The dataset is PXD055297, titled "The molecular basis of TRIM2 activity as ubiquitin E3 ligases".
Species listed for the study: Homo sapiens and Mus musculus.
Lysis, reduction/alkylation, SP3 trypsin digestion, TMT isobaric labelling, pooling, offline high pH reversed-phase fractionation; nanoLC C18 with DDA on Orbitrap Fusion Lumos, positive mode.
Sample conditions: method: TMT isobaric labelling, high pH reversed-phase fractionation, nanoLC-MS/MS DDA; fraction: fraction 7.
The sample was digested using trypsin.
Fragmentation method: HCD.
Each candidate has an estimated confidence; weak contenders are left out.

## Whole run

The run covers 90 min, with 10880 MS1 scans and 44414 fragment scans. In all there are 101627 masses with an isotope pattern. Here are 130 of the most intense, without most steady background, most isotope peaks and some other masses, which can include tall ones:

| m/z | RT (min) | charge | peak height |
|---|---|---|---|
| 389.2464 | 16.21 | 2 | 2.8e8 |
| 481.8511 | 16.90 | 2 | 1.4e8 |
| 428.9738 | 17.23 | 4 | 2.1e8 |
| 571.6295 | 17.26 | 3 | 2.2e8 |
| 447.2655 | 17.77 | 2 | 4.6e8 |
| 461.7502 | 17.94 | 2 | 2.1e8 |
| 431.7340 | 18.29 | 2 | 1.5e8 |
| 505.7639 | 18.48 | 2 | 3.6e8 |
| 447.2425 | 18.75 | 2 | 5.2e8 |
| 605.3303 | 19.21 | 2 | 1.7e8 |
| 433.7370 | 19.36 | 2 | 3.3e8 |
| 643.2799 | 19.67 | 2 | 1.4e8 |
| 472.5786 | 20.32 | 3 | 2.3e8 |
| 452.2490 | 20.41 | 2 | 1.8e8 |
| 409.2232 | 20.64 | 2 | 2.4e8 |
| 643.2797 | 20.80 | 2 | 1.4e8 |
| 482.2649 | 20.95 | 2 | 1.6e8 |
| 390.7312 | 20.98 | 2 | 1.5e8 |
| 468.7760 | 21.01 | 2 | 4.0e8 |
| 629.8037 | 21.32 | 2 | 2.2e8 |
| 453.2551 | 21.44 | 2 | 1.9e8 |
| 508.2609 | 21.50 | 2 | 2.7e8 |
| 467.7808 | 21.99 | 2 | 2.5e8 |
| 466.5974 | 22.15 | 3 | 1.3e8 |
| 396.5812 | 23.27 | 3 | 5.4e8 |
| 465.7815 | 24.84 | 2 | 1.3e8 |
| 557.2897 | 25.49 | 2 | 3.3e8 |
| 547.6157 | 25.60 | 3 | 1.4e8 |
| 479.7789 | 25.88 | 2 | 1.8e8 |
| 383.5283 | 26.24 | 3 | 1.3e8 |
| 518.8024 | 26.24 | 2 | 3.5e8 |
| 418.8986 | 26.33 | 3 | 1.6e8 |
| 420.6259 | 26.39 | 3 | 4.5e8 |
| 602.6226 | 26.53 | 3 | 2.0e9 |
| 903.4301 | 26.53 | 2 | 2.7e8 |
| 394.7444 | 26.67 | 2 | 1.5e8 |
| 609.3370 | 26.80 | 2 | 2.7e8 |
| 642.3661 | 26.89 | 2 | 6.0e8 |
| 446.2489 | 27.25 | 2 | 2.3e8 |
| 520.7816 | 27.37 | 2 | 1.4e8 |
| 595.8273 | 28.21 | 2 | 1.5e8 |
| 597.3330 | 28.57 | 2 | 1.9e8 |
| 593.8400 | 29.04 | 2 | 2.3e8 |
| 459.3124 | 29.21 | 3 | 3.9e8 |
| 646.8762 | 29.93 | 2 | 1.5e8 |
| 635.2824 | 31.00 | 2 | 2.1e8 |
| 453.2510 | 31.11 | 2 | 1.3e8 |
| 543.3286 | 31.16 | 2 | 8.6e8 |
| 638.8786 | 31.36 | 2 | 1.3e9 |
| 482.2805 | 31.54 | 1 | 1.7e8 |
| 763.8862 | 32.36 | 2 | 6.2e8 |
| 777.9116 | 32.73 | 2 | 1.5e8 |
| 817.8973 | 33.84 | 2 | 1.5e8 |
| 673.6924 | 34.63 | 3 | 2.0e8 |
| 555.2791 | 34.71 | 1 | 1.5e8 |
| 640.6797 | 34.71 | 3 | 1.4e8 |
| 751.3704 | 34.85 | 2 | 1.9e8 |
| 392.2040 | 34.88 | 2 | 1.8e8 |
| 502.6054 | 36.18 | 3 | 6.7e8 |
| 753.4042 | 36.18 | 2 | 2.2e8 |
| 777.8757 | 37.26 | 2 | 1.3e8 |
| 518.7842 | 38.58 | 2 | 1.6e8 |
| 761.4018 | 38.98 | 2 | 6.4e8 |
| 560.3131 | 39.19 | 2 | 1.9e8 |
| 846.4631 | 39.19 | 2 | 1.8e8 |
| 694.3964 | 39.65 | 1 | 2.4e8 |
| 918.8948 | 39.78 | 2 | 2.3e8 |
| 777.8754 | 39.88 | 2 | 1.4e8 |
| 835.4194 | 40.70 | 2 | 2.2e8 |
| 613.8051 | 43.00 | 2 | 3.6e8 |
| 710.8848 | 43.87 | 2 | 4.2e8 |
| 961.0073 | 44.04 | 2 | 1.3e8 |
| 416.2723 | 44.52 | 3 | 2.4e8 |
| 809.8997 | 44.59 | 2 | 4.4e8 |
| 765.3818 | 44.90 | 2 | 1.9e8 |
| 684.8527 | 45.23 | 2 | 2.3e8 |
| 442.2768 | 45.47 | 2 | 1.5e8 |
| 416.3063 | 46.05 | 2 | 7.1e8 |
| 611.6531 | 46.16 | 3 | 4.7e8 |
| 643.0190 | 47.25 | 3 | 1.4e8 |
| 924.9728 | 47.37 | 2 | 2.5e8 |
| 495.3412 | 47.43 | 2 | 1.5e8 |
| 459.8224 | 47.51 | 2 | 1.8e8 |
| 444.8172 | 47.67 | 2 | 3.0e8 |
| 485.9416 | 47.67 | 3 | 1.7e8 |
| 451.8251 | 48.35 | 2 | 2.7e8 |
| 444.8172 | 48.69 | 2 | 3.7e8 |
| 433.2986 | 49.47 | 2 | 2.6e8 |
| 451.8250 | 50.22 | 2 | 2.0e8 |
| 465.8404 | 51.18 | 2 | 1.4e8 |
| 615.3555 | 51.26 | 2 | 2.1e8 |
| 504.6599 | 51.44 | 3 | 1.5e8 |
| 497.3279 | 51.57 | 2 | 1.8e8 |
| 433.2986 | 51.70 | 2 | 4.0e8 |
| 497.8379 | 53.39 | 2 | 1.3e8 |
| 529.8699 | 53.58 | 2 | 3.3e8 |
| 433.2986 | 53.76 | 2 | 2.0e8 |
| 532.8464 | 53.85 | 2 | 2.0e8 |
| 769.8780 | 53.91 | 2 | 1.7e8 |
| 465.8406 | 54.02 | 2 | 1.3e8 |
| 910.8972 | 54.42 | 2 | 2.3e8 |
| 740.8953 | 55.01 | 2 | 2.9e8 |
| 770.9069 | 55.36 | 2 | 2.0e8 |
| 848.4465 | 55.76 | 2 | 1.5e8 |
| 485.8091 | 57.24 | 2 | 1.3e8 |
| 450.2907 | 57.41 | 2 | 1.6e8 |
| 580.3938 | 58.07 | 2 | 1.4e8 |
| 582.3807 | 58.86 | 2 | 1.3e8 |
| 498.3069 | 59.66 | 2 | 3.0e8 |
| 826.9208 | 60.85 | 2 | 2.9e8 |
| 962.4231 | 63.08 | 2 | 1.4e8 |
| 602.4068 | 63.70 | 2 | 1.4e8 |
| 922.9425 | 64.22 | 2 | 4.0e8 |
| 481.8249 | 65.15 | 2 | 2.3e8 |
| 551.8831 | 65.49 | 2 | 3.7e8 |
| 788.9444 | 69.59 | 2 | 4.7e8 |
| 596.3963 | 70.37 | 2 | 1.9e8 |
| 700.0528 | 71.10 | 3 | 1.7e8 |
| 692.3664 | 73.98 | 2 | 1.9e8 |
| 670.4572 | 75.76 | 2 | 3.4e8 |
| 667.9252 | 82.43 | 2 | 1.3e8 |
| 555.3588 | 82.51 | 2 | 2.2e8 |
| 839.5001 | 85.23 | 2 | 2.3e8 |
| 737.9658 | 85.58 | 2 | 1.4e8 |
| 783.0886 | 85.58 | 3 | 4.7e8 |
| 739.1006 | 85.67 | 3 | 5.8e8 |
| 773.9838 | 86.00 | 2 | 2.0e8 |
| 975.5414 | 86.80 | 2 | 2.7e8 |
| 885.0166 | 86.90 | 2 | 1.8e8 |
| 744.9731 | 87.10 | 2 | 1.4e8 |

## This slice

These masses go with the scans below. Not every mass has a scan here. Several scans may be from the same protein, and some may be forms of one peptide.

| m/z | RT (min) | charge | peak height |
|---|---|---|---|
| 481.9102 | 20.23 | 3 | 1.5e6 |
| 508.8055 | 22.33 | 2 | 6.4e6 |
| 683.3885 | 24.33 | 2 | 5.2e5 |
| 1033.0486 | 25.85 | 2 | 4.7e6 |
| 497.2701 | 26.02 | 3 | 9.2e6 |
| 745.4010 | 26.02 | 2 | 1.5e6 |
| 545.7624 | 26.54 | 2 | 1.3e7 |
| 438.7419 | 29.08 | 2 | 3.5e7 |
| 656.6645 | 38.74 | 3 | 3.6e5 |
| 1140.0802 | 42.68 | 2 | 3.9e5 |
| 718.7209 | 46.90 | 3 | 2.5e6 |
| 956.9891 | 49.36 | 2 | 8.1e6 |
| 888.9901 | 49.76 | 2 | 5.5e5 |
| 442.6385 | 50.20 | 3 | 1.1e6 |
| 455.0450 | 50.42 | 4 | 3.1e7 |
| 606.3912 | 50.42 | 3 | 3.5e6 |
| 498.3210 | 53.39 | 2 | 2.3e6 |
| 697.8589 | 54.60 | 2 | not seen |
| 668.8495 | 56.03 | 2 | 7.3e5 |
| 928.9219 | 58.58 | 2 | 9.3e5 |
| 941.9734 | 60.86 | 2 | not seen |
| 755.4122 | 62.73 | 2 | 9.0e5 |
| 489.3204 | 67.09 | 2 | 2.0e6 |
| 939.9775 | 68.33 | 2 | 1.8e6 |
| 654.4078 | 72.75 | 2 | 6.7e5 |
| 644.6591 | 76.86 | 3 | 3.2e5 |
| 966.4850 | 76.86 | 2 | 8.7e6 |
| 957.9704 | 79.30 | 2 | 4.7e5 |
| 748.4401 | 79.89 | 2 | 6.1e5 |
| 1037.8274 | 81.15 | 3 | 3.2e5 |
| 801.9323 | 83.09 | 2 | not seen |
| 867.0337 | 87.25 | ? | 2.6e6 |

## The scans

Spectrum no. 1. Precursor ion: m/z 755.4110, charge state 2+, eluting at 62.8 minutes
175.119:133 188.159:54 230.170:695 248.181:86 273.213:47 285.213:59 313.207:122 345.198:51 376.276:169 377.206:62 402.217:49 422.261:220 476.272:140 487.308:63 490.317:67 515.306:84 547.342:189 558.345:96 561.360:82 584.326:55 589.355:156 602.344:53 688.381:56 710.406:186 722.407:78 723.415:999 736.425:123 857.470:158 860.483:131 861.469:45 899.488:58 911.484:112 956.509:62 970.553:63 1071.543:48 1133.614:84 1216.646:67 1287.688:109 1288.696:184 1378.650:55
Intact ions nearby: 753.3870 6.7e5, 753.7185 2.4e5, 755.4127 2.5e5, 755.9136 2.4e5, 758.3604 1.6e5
Proposed sequence: (+229.16)-M(+15.99)YLFYGNK(+229.16) 99%
Source protein: AP-2 complex subunit alpha-1 (Ap2a1, P17426)
Ions assigned: 230.170 (whole tag), 376.276 (y1), 377.206 (b1), 476.272 (b2-CH4SO), 490.317 (y2), 547.342 (y3), 589.355 (b3-CH4SO), 710.406 (y4), 723.415 (parent-CH4SO^2), 736.425 (b4-CH4SO), 857.470 (y5), 899.488 (b5-CH4SO), 956.509 (b6-CH4SO), 970.553 (y6), 1133.614 (y7)

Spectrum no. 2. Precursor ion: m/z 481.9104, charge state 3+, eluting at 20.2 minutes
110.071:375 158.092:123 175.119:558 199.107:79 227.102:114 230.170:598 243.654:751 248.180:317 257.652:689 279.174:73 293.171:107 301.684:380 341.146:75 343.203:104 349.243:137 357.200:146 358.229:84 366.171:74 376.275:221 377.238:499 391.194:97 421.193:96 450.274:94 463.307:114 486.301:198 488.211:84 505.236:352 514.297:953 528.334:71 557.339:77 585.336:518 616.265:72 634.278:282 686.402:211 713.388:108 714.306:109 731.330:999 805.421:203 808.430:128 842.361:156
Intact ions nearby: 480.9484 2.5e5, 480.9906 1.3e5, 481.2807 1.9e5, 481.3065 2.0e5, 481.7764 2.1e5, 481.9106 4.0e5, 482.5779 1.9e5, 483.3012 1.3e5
Proposed sequence: (+229.16)-FHAQPENSER 99%
Source protein: Myomegalin (Pde4dip, Q80YT7)
Ions assigned: 110.071 (immonium H), 158.092 (y1-NH3), 175.119 (y1), 199.107 (internal PE-CO), 227.102 (internal PE), 230.170 (whole tag), 257.652 (b2^2), 293.171 (b3^2), 341.146 (internal PEN), 349.243 (a1), 357.200 (b4^2), 366.171 (y6^2), 377.238 (b1), 391.194 (y3), 421.193 (y7-H2O^2), 486.301 (a2), 488.211 (y4-NH3), 505.236 (y4), 514.297 (b2), 557.339 (a3), 585.336 (b3), 616.265 (y5-H2O), 634.278 (y5), 713.388 (b4), 714.306 (y6-NH3), 731.330 (y6), 842.361 (y7-NH3)

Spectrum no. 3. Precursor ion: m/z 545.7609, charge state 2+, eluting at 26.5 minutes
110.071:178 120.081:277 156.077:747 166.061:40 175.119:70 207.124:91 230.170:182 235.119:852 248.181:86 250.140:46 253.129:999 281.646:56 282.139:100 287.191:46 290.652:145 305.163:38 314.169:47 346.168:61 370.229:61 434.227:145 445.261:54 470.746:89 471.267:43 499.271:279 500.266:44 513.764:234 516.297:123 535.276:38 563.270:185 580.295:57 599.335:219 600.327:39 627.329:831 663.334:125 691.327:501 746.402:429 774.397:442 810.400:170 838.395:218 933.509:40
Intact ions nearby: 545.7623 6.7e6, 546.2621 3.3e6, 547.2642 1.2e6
Proposed sequence: (+229.16)-GM(+15.99)EQFPH 99%
Source protein: Cation-dependent mannose-6-phosphate receptor (M6pr, P24668)
Ions assigned: 110.071 (immonium H), 120.081 (immonium F), 156.077 (y1), 230.170 (whole tag), 235.119 (y2-H2O), 253.129 (y2), 287.191 (b1), 370.229 (b2-CH4SO), 434.227 (b2), 499.271 (b3-CH4SO), 513.764 (parent-CH4SO^2), 535.276 (a3), 563.270 (b3), 627.329 (b4-CH4SO), 663.334 (a4), 691.327 (b4), 774.397 (b5-CH4SO), 810.400 (a5), 838.395 (b5)

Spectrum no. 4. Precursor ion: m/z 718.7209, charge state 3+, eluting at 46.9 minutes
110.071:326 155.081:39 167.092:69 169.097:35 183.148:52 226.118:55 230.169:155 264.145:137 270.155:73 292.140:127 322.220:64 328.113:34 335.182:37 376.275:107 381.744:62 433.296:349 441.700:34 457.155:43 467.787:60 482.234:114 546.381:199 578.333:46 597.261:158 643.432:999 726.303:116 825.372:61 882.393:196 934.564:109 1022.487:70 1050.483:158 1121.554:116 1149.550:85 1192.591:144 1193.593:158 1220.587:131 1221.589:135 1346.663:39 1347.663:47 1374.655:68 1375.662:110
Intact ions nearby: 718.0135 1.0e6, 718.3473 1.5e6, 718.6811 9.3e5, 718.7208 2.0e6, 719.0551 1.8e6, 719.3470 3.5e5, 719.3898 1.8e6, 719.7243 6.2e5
Proposed sequence: (+42.01)-ARPDDEVGPAVAPGHPLGK(+229.16) 99%
Source protein: Choline/ethanolamine transporter FLVCR1 (Flvcr1, B2RXV4)
Ions assigned: 110.071 (immonium H), 155.081 (internal GP), 169.097 (internal PA), 226.118 (internal GPA), 230.169 (whole tag), 270.155 (b2), 292.140 (internal PGH), 322.220 (y4^2), 328.113 (internal PDD), 376.275 (y1), 433.296 (y2), 441.700 (b8^2), 457.155 (internal PDDE), 467.787 (y7^2), 482.234 (b4), 546.381 (y3), 597.261 (b5), 643.432 (y4), 726.303 (b6), 825.372 (b7), 882.393 (b8), 934.564 (y7), 1022.487 (a10), 1050.483 (b10), 1121.554 (a11), 1149.550 (b11), 1192.591 (a12), 1193.593 (a12 13C), 1220.587 (b12), 1221.589 (b12 13C), 1346.663 (a14), 1347.663 (a14 13C), 1374.655 (b14), 1375.662 (b14 13C)

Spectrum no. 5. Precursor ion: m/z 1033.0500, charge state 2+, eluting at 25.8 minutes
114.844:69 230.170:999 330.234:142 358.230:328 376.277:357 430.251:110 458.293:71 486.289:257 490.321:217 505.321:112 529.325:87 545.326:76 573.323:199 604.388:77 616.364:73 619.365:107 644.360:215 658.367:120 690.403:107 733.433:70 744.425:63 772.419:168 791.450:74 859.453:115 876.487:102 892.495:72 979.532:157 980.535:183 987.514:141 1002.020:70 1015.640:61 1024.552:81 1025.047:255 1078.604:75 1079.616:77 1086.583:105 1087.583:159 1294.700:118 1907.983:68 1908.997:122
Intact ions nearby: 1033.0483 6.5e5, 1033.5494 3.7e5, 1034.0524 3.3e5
Proposed sequence: (+229.16)-QQSAQSQVSTTAENK(+229.16) 99%
Source protein: RNA cytidine acetyltransferase (Nat10, Q8K224)
Ions assigned: 230.170 (whole tag), 330.234 (a1), 358.230 (b1), 376.277 (y1), 458.293 (a2), 486.289 (b2), 490.321 (y2), 545.326 (a3), 573.323 (b3), 616.364 (a4), 619.365 (y3), 644.360 (b4), 690.403 (y4), 744.425 (a5), 772.419 (b5), 791.450 (y5), 859.453 (b6), 892.495 (y6), 979.532 (y7), 980.535 (y7 13C), 987.514 (b7), 1024.552 (parent-NH3^2), 1078.604 (y8), 1079.616 (y8 13C), 1086.583 (b8)

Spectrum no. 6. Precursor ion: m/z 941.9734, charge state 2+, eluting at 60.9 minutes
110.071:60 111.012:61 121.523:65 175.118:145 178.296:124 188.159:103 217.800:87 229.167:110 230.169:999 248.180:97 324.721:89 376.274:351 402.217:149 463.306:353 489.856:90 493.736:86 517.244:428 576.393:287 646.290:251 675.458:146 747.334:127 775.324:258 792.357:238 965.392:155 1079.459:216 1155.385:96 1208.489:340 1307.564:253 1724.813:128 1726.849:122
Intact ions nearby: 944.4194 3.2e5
Proposed sequence: (+229.16)-GDDEEW(+3.99)NEVLSK(+229.16) 90%
Source protein: RNA cytidine acetyltransferase (Nat10, Q8K224)
Ions assigned: 230.169 (whole tag), 376.274 (y1), 402.217 (b2), 463.306 (y2), 517.244 (b3), 576.393 (y3), 646.290 (b4), 675.458 (y4), 747.334 (a5), 775.324 (b5), 965.392 (b6), 1079.459 (b7), 1208.489 (b8), 1307.564 (b9)

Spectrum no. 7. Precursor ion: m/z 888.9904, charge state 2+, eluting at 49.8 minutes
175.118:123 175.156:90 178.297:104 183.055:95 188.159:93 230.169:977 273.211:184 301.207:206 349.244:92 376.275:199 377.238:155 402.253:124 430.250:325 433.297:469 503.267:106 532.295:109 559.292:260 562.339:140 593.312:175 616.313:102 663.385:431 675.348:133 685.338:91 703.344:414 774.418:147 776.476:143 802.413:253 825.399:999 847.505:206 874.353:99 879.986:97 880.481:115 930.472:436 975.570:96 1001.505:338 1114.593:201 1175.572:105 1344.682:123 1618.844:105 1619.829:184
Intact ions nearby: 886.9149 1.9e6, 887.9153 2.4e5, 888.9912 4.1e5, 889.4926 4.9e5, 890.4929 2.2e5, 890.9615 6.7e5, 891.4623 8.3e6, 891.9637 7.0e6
Proposed sequence: (+229.16)-AEEGSVQAITEGK(+229.16) 99%
Source protein: Tubby-related protein 4 (Tulp4, Q9JIL5)
Ions assigned: 230.169 (whole tag), 273.211 (a1), 301.207 (b1), 376.275 (y1), 402.253 (a2), 430.250 (b2), 433.297 (y2), 559.292 (b3), 562.339 (y3), 616.313 (b4), 663.385 (y4), 675.348 (a5), 685.338 (b5-H2O), 703.344 (b5), 774.418 (a6), 776.476 (y5), 802.413 (b6), 847.505 (y6), 879.986 (parent-H2O^2), 880.481 (parent-NH3^2), 930.472 (b7), 975.570 (y7), 1001.505 (b8), 1114.593 (b9), 1344.682 (b11)

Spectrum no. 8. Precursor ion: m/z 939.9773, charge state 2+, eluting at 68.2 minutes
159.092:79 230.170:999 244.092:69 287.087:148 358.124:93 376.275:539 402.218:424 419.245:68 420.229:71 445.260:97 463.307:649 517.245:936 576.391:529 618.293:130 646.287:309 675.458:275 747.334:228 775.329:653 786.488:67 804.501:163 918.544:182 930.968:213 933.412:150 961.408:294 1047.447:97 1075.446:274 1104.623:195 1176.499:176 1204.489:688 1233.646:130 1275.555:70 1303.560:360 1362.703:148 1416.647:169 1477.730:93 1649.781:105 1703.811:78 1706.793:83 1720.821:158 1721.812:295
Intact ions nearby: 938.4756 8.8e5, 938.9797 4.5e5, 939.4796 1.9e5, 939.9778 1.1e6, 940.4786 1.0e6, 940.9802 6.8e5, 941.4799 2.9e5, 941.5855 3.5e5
Against scan 6, the neutral mass is about 3.99 Da lighter. Shared peaks include scan 6's b2, b3, b4, b5, y1, y2, y3 and y4. Moved by the same mass: that scan's b6 to 961.408, b7 to 1075.446, b8 to 1204.489, b9 to 1303.560.
Proposed sequence: (+229.16)-GDDEEWNEVLSK(+229.16) 99%
Source protein: RNA cytidine acetyltransferase (Nat10, Q8K224)
Ions assigned: 159.092 (immonium W), 230.170 (whole tag), 244.092 (internal NE), 376.275 (y1), 402.218 (b2), 463.307 (y2), 517.245 (b3), 576.391 (y3), 618.293 (a4), 646.287 (b4), 675.458 (y4), 747.334 (a5), 775.329 (b5), 786.488 (y5-H2O), 804.501 (y5), 918.544 (y6), 930.968 (parent-H2O^2), 933.412 (a6), 961.408 (b6), 1075.446 (b7), 1104.623 (y7), 1176.499 (a8), 1204.489 (b8), 1303.560 (b9), 1362.703 (y9), 1416.647 (b10), 1477.730 (y10)

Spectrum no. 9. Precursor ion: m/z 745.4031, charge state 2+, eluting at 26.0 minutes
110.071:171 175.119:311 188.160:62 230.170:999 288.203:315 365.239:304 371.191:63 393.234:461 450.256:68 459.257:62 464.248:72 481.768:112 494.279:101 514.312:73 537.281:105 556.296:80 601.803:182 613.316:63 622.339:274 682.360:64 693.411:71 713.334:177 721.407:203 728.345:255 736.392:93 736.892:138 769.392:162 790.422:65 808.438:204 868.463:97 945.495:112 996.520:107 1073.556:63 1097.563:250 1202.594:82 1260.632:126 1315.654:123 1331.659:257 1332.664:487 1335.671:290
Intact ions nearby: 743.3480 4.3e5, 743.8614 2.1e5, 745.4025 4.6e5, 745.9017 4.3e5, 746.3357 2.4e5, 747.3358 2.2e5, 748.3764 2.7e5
Proposed sequence: (+229.16)-YTQVSHQELR 99%
Source protein: Glycerophosphodiester phosphodiesterase domain-containing protein 5 (Gdpd5, Q640M6)
Ions assigned: 110.071 (immonium H), 175.119 (y1), 230.170 (whole tag), 288.203 (y2), 365.239 (a1), 371.191 (internal QEL), 393.234 (b1), 464.248 (b6-H2O^2), 494.279 (b2), 537.281 (b7^2), 601.803 (b8^2), 622.339 (b3), 682.360 (y5), 693.411 (a4), 721.407 (b4), 736.392 (parent-H2O^2), 736.892 (parent-NH3^2), 769.392 (y6), 790.422 (b5-H2O), 808.438 (b5), 868.463 (y7), 945.495 (b6), 996.520 (y8), 1073.556 (b7), 1097.563 (y9), 1202.594 (b8)

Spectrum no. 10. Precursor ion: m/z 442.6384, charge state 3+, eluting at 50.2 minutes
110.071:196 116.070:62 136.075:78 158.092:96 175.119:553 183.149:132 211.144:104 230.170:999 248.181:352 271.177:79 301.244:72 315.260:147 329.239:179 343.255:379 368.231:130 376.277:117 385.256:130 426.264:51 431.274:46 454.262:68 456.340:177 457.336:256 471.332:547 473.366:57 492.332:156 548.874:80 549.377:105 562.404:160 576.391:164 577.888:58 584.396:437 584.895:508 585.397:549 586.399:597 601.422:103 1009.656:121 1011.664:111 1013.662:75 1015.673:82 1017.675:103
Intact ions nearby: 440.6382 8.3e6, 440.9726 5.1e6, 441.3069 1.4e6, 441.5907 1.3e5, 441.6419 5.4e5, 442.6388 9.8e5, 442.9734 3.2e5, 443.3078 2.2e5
Proposed sequence: (+229.16)-LLQK(+229.16)PLR 95%
Source protein: C-type mannose receptor 2 (Mrc2, Q64449)
Ions assigned: 158.092 (y1-NH3), 175.119 (y1), 230.170 (whole tag), 271.177 (y2-NH3), 315.260 (a1), 343.255 (b1), 368.231 (y3-NH3), 385.256 (y3), 456.340 (b2), 471.332 (b4^2), 492.332 (y6^2), 584.396 (b3)

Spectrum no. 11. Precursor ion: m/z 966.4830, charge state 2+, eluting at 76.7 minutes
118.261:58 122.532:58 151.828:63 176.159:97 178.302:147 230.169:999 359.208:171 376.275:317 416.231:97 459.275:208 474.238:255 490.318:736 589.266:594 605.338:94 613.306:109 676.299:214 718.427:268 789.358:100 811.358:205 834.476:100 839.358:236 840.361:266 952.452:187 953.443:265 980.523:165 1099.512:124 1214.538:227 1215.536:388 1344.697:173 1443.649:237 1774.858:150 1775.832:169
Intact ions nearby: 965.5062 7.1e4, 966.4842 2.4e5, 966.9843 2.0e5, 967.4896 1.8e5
Proposed sequence: (+229.16)-EDDSYLFDLDNK(+229.16) 99%
Source protein: Histone-lysine N-methyltransferase EHMT2 (Ehmt2, Q9Z148)
Ions assigned: 230.169 (whole tag), 359.208 (b1), 376.275 (y1), 474.238 (b2), 490.318 (y2), 589.266 (b3), 605.338 (y3), 676.299 (b4), 718.427 (y4), 839.358 (b5), 952.452 (b6), 980.523 (y6), 1099.512 (b7), 1214.538 (b8)

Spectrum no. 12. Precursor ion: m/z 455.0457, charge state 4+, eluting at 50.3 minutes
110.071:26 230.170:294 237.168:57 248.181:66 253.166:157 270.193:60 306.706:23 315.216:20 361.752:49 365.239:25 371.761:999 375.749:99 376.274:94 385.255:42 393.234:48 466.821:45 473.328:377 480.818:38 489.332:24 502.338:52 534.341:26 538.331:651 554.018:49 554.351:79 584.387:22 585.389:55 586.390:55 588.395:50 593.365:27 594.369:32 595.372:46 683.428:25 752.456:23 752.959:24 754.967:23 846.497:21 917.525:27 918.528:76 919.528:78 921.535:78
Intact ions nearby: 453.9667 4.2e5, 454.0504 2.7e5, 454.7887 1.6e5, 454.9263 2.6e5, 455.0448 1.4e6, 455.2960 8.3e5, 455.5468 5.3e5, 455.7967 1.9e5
Proposed sequence: (+229.16)-YK(+229.16)PLDLRPK(+229.16) 99%
Source protein: Large ribosomal subunit protein uL29 (Rpl35, Q6ZWV7)
Ions assigned: 230.170 (whole tag), 237.168 (y2^2), 270.193 (internal LR), 306.706 (y3-NH3^2), 315.216 (y3^2), 365.239 (a1), 371.761 (y4^2), 375.749 (b2^2), 376.274 (y1), 393.234 (b1), 473.328 (y2), 480.818 (b4^2), 534.341 (y7^2), 538.331 (b5^2), 683.428 (internal K(+229.16)PLD)

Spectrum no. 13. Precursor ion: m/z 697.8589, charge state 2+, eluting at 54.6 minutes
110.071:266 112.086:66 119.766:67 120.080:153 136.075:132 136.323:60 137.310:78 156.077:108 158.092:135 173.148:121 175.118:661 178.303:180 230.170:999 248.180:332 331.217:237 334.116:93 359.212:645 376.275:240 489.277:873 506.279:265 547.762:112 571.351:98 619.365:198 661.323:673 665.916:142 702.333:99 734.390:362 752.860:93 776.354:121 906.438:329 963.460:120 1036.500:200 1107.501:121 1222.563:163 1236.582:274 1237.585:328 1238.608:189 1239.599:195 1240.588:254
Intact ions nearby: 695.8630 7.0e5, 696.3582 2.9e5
Proposed sequence: (+229.16)-EFLDGDGGSLR 99%
Source protein: Copine-3 (Cpne3, Q8BT60)
Ions assigned: 112.086 (immonium R-NH3), 120.080 (immonium F), 158.092 (y1-NH3), 175.118 (y1), 230.170 (whole tag), 331.217 (a1), 359.212 (b1), 489.277 (y5), 506.279 (b2), 619.365 (b3), 661.323 (y7), 734.390 (b4), 776.354 (y8), 906.438 (b6), 963.460 (b7), 1036.500 (y10), 1107.501 (b9)

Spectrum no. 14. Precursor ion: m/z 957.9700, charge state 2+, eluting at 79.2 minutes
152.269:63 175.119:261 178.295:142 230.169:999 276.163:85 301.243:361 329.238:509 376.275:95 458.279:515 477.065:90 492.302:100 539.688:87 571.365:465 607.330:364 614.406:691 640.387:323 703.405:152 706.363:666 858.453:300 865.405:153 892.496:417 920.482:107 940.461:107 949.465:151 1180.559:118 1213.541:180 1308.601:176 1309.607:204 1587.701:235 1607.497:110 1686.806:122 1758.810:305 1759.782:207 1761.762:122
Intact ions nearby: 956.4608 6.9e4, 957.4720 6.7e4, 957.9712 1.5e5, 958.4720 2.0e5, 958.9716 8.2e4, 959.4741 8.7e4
Proposed sequence: (+229.16)-VYDEEMSELSNLTR 90%
Source protein: LON peptidase N-terminal domain and ring finger 2 (Lonrf2, F6ZE64)
Ions assigned: 175.119 (y1), 230.169 (whole tag), 276.163 (y2), 301.243 (a1), 329.238 (b1), 492.302 (b2), 607.330 (b3), 703.405 (y6), 865.405 (b5), 949.465 (parent-NH3^2), 1308.601 (y11), 1309.607 (y11 13C)

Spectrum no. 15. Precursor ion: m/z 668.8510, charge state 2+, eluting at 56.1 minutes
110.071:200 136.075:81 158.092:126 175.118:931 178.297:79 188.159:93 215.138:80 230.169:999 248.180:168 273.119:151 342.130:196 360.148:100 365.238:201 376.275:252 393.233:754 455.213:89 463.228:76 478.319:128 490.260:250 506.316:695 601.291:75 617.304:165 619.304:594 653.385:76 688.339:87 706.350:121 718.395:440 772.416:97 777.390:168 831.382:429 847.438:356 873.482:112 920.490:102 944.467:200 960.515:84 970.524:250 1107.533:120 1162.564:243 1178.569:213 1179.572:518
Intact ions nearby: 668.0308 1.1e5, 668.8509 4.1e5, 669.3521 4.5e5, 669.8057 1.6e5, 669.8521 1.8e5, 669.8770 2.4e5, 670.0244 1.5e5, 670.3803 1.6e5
Proposed sequence: (+229.16)-YLPDELSDR 99%
Source protein: LON peptidase N-terminal domain and ring finger 2 (Lonrf2, F6ZE64)
Ions assigned: 136.075 (immonium Y), 158.092 (y1-NH3), 175.118 (y1), 230.169 (whole tag), 273.119 (y2-NH3), 342.130 (internal PDE), 360.148 (y3-NH3), 365.238 (a1), 393.233 (b1), 455.213 (internal LPDE), 478.319 (a2), 490.260 (y4), 506.316 (b2), 601.291 (y5-H2O), 619.304 (y5), 718.395 (b4), 831.382 (y7), 847.438 (b5), 944.467 (y8), 960.515 (b6)

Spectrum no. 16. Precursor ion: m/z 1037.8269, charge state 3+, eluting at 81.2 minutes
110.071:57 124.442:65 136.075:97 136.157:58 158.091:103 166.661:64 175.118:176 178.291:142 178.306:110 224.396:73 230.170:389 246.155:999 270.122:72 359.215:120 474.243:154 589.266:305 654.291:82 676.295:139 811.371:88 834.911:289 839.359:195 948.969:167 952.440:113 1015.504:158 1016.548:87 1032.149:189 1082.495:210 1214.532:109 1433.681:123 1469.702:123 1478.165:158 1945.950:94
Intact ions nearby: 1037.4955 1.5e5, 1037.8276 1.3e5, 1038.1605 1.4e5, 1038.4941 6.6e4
Proposed sequence: (+229.16)-EDDSYLFDLDNK(+229.16)DGEVYC(+57.02)IDAR selected as M+1 99%
Source protein: Histone-lysine N-methyltransferase EHMT2 (Ehmt2, Q9Z148)
Ions assigned: 136.075 (immonium Y), 158.091 (y1-NH3), 175.118 (y1), 230.170 (whole tag), 246.155 (y2), 359.215 (b1), 474.243 (b2), 589.266 (b3), 676.295 (b4), 834.911 (y12^2), 839.359 (b5), 948.969 (y14^2), 952.440 (b6), 1082.495 (y9), 1214.532 (b8)

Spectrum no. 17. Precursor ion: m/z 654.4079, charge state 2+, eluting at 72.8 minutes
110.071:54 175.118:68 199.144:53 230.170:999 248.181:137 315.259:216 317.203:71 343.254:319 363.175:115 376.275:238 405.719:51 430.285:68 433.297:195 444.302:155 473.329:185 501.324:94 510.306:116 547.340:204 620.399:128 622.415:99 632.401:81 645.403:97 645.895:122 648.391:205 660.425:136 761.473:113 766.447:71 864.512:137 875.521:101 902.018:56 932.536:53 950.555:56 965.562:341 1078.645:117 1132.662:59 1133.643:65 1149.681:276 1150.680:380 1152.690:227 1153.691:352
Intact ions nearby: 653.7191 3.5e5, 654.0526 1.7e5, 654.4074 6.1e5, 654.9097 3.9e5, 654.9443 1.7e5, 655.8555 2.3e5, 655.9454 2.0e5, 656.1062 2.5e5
Proposed sequence: (+229.16)-LTGFLNGK(+229.16) 99%
Source protein: Serine/arginine repetitive matrix protein 1 (Srrm1, Q52KI8)
Ions assigned: 230.170 (whole tag), 315.259 (a1), 343.254 (b1), 376.275 (y1), 433.297 (y2), 444.302 (b2), 473.329 (a3), 501.324 (b3), 547.340 (y3), 620.399 (a4), 645.403 (parent-H2O^2), 645.895 (parent-NH3^2), 648.391 (b4), 660.425 (y4), 761.473 (b5), 864.512 (y6), 875.521 (b6), 932.536 (b7), 965.562 (y7)

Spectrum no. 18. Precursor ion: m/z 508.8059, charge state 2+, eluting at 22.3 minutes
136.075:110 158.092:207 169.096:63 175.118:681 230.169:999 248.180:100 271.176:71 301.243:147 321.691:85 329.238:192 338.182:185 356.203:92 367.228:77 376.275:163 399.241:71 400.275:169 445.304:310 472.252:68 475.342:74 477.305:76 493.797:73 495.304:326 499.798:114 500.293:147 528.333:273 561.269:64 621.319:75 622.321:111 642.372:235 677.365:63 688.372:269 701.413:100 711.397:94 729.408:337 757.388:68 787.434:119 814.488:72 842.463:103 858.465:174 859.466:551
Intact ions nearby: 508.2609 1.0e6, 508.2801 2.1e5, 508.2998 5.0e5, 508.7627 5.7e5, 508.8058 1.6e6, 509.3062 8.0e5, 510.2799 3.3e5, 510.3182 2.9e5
Proposed sequence: (+229.16)-VAQNSIR 99%
Source protein: Iron-sulfur clusters transporter ABCB7, mitochondrial (Abcb7, Q61102)
Ions assigned: 158.092 (y1-NH3), 175.118 (y1), 230.169 (whole tag), 271.176 (y2-NH3), 301.243 (a1), 329.238 (b1), 400.275 (b2), 472.252 (y4-NH3), 499.798 (parent-H2O^2), 500.293 (parent-NH3^2), 528.333 (b3), 642.372 (b4), 688.372 (y6), 701.413 (a5), 711.397 (b5-H2O), 729.408 (b5)

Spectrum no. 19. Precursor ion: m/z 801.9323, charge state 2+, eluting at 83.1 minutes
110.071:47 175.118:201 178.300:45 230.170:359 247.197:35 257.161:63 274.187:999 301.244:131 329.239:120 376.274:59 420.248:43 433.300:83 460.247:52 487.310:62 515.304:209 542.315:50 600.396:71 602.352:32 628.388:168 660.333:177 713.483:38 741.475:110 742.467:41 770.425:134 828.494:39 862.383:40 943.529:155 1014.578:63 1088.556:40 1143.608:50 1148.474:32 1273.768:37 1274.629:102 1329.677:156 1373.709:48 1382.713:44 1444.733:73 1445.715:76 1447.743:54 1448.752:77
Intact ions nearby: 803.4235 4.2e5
Proposed sequence: (+229.16)-VGELISDAEADVR 99%
Source protein: Histone-lysine N-methyltransferase EHMT2 (Ehmt2, Q9Z148)
Ions assigned: 175.118 (y1), 230.170 (whole tag), 257.161 (y2-NH3), 274.187 (y2), 301.244 (a1), 329.239 (b1), 460.247 (y4), 487.310 (a3), 515.304 (b3), 600.396 (a4), 628.388 (b4), 660.333 (y6), 741.475 (b5), 828.494 (b6), 862.383 (y8), 943.529 (b7), 1014.578 (b8), 1088.556 (y10), 1143.608 (b9), 1274.629 (y12), 1329.677 (b11)

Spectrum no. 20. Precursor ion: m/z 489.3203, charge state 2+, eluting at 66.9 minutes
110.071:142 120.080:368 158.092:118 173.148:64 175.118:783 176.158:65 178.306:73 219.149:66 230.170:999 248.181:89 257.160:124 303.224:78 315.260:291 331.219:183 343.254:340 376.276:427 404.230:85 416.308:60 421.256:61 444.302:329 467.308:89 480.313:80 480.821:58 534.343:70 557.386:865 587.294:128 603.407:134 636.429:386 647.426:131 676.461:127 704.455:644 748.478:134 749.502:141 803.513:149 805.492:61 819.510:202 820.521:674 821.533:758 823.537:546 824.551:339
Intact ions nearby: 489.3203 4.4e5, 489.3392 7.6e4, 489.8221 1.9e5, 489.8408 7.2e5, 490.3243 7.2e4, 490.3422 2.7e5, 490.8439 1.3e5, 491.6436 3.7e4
Proposed sequence: none found

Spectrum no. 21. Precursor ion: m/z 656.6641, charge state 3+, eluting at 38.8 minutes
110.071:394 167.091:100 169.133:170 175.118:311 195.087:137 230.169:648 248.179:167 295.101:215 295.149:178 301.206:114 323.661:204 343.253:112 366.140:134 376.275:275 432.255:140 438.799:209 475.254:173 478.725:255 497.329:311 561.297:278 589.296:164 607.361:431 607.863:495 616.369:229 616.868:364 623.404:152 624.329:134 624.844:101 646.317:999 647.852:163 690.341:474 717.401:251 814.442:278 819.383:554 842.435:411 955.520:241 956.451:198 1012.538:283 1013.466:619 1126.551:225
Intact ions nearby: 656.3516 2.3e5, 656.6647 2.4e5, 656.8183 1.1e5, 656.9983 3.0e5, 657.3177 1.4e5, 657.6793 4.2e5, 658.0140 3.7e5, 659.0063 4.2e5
Proposed sequence: (+229.16)-MNNGPVLGHEEEVGTR 99%
Source protein: Type 2 lactosamine alpha-2,3-sialyltransferase (St3gal6, Q8VIB3)
Ions assigned: 110.071 (immonium H), 167.091 (internal GH-CO), 175.118 (y1), 195.087 (internal GH), 230.169 (whole tag), 432.255 (y4), 475.254 (b2), 478.725 (y8^2), 561.297 (y5), 589.296 (b3), 646.317 (b4), 690.341 (y6), 814.442 (a6), 819.383 (y7), 842.435 (b6), 955.520 (b7), 956.451 (y8), 1012.538 (b8), 1013.466 (y9), 1126.551 (y10)

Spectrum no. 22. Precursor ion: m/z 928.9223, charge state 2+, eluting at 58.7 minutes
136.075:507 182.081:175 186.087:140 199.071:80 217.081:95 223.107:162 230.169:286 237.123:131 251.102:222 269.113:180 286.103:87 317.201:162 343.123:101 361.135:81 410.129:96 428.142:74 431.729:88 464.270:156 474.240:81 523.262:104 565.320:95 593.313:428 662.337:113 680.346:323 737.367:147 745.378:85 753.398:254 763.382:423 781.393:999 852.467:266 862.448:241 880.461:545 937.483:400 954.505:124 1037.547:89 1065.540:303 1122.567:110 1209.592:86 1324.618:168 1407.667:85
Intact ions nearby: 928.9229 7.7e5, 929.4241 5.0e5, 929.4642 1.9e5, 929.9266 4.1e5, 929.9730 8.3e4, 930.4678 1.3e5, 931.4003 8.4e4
Proposed sequence: (+229.16)-SFESTVGQGSDTYSY 99%
Source protein: Cation-dependent mannose-6-phosphate receptor (M6pr, P24668)
Ions assigned: 136.075 (immonium Y), 182.081 (y1), 186.087 (internal GQ), 199.071 (internal ES-H2O), 217.081 (internal ES), 230.169 (whole tag), 251.102 (y2-H2O), 269.113 (y2), 317.201 (b1), 361.135 (internal GSDT), 464.270 (b2), 565.320 (a3), 593.313 (b3), 662.337 (b4-H2O), 680.346 (b4), 753.398 (a5), 763.382 (b5-H2O), 781.393 (b5), 852.467 (a6), 862.448 (b6-H2O), 880.461 (b6), 937.483 (b7), 1037.547 (a8), 1065.540 (b8), 1122.567 (b9), 1209.592 (b10), 1324.618 (b11), 1407.667 (b12-H2O)

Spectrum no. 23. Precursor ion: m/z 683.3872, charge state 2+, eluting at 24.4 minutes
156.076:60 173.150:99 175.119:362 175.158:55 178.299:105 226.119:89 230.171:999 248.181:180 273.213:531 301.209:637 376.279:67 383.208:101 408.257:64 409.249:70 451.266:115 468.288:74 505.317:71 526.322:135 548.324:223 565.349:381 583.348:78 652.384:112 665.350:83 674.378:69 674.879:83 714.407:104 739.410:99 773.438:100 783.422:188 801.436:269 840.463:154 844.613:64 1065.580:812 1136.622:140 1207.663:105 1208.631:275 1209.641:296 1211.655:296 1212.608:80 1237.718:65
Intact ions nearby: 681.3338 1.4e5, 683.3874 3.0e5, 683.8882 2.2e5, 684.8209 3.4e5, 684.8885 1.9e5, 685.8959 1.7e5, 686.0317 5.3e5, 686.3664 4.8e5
Proposed sequence: (+229.16)-APQTSSPPPVR 99%
Source protein: Serine/arginine repetitive matrix protein 1 (Srrm1, Q52KI8)
Ions assigned: 175.119 (y1), 226.119 (internal PQ), 230.171 (whole tag), 273.213 (a1), 301.209 (b1), 451.266 (y4-NH3), 468.288 (y4), 526.322 (b3), 548.324 (y5-NH3), 565.349 (y5), 652.384 (y6), 674.378 (parent-H2O^2), 674.879 (parent-NH3^2), 714.407 (b5), 739.410 (y7), 773.438 (a6), 783.422 (b6-H2O), 801.436 (b6), 840.463 (y8), 1065.580 (y10)

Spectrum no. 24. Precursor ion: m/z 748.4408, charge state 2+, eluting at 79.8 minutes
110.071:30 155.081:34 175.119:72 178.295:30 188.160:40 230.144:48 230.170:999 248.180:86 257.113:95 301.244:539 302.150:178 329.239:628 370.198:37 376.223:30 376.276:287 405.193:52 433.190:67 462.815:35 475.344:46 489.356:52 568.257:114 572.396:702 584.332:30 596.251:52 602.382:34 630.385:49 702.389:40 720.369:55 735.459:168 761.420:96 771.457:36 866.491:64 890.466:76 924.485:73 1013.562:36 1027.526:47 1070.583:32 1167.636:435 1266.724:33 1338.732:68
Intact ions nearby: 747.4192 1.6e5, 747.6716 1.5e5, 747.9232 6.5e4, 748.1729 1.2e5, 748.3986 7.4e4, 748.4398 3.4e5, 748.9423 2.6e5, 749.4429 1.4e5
Proposed sequence: (+229.16)-VPGFMYPVK(+229.16) 99%
Source protein: ATP-dependent RNA helicase DHX30 (Dhx30, Q99PU8)
Ions assigned: 155.081 (internal PG), 230.170 (whole tag), 301.244 (a1), 302.150 (internal PGF), 329.239 (b1), 376.276 (y1), 433.190 (internal PGFM), 475.344 (y2), 572.396 (y3), 584.332 (y8^2), 596.251 (internal PGFMY), 602.382 (a4), 630.385 (b4), 735.459 (y4), 761.420 (b5), 866.491 (y5), 924.485 (b6), 1013.562 (y6), 1070.583 (y7), 1167.636 (y8)

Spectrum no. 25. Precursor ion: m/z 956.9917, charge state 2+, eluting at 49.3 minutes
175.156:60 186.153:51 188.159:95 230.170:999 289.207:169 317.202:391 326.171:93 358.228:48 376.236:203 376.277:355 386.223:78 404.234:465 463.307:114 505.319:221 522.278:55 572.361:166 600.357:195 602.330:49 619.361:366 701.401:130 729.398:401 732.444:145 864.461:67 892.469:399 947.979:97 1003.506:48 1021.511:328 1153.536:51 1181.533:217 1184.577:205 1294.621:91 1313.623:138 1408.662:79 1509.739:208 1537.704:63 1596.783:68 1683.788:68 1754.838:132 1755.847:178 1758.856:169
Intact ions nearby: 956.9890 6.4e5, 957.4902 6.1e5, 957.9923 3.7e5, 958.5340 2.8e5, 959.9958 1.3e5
Proposed sequence: (+229.16)-SSPVEYEC(+57.02)INEK(+229.16) 99%
Source protein: Copine-3 (Cpne3, Q8BT60)
Ions assigned: 230.170 (whole tag), 289.207 (a1), 317.202 (b1), 326.171 (internal PVE), 376.236 (a2), 376.277 (y1), 386.223 (b2-H2O), 404.234 (b2), 505.319 (y2), 572.361 (a4), 600.357 (b4), 602.330 (y3-NH3), 619.361 (y3), 701.401 (a5), 729.398 (b5), 732.444 (y4), 864.461 (a6), 892.469 (b6), 947.979 (parent-H2O^2), 1021.511 (b7), 1153.536 (a8), 1181.533 (b8), 1184.577 (y7), 1294.621 (b9), 1313.623 (y8), 1408.662 (b10), 1509.739 (y10), 1537.704 (b11), 1596.783 (y11)

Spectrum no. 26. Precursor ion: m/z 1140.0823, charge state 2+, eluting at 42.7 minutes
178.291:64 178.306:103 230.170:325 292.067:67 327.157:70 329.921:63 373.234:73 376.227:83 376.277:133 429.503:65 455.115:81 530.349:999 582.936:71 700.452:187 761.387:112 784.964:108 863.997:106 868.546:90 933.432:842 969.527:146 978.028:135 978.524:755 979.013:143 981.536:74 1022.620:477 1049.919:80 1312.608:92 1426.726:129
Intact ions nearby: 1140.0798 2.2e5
Proposed sequence: unknown

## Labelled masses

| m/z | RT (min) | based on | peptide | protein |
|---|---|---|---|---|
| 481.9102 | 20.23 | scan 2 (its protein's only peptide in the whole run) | (+229.16)-FHAQPENSER | Pde4dip (rests on one peptide) |
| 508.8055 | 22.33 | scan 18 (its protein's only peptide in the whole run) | (+229.16)-VAQNSIR | Abcb7 (rests on one peptide) |
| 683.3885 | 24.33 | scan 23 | (+229.16)-APQTSSPPPVR | Srrm1 |
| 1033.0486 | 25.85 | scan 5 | (+229.16)-QQSAQSQVSTTAENK(+229.16) | Nat10 |
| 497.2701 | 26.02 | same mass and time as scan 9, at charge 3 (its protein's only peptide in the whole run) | (+229.16)-YTQVSHQELR | Gdpd5 (rests on one peptide) |
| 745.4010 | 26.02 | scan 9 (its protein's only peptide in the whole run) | (+229.16)-YTQVSHQELR | Gdpd5 (rests on one peptide) |
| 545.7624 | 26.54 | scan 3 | (+229.16)-GM(+15.99)EQFPH | M6pr |
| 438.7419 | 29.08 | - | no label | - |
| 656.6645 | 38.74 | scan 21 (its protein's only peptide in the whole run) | (+229.16)-MNNGPVLGHEEEVGTR | St3gal6 (rests on one peptide) |
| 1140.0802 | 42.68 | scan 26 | no label | - |
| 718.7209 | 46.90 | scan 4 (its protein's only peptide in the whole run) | (+42.01)-ARPDDEVGPAVAPGHPLGK(+229.16) | Flvcr1 (rests on one peptide) |
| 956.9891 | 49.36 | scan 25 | (+229.16)-SSPVEYEC(+57.02)INEK(+229.16) | Cpne3 |
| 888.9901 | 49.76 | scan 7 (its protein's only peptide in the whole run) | (+229.16)-AEEGSVQAITEGK(+229.16) | Tulp4 (rests on one peptide) |
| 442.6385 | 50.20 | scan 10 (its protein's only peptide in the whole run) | (+229.16)-LLQK(+229.16)PLR | Mrc2 (rests on one peptide) |
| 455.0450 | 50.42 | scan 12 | (+229.16)-YK(+229.16)PLDLRPK(+229.16) | Rpl35 |
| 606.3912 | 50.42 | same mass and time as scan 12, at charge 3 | (+229.16)-YK(+229.16)PLDLRPK(+229.16) | Rpl35 |
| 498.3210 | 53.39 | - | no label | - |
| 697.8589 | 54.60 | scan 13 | (+229.16)-EFLDGDGGSLR | Cpne3 |
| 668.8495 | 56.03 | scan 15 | (+229.16)-YLPDELSDR | Lonrf2 |
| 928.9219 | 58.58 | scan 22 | (+229.16)-SFESTVGQGSDTYSY | M6pr |
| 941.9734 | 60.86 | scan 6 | (+229.16)-GDDEEW(+3.99)NEVLSK(+229.16) | Nat10 |
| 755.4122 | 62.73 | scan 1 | (+229.16)-M(+15.99)YLFYGNK(+229.16) | Ap2a1 |
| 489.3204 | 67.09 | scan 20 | no label | - |
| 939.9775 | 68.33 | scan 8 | (+229.16)-GDDEEWNEVLSK(+229.16) | Nat10 |
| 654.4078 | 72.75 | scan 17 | (+229.16)-LTGFLNGK(+229.16) | Srrm1 |
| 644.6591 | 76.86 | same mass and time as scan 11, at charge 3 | (+229.16)-EDDSYLFDLDNK(+229.16) | Ehmt2 |
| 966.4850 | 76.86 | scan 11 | (+229.16)-EDDSYLFDLDNK(+229.16) | Ehmt2 |
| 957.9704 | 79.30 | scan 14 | (+229.16)-VYDEEMSELSNLTR | Lonrf2 |
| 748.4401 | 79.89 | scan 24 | (+229.16)-VPGFMYPVK(+229.16) | Dhx30 |
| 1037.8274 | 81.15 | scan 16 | (+229.16)-EDDSYLFDLDNK(+229.16)DGEVYC(+57.02)IDAR selected as M+1 | Ehmt2 |
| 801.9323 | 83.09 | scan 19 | (+229.16)-VGELISDAEADVR | Ehmt2 |
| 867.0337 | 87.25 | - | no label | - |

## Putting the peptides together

- Scans 3 and 22: 2 peptides of Cation-dependent mannose-6-phosphate receptor (M6pr, P24668). These scans cover residues 60-74 and 220-226 of its 278 residues.
- Scans 5, 6 and 8: 2 peptides of RNA cytidine acetyltransferase (Nat10, Q8K224). These scans cover residues 433-447 and 967-978 of its 1024 residues.
- Scans 11, 16 and 19: 3 peptides of Histone-lysine N-methyltransferase EHMT2 (Ehmt2, Q9Z148). These scans cover residues 1121-1155 of its 1263 residues.
- Scans 13 and 25: 2 peptides of Copine-3 (Cpne3, Q8BT60). These scans cover residues 242-253 and 465-475 of its 533 residues.
- Scans 14 and 15: 2 peptides of LON peptidase N-terminal domain and ring finger 2 (Lonrf2, F6ZE64). These scans cover residues 512-520 and 523-536 of its 754 residues.
- Scans 17 and 23: 2 peptides of Serine/arginine repetitive matrix protein 1 (Srrm1, Q52KI8). These scans cover residues 89-96 and 709-719 of its 946 residues.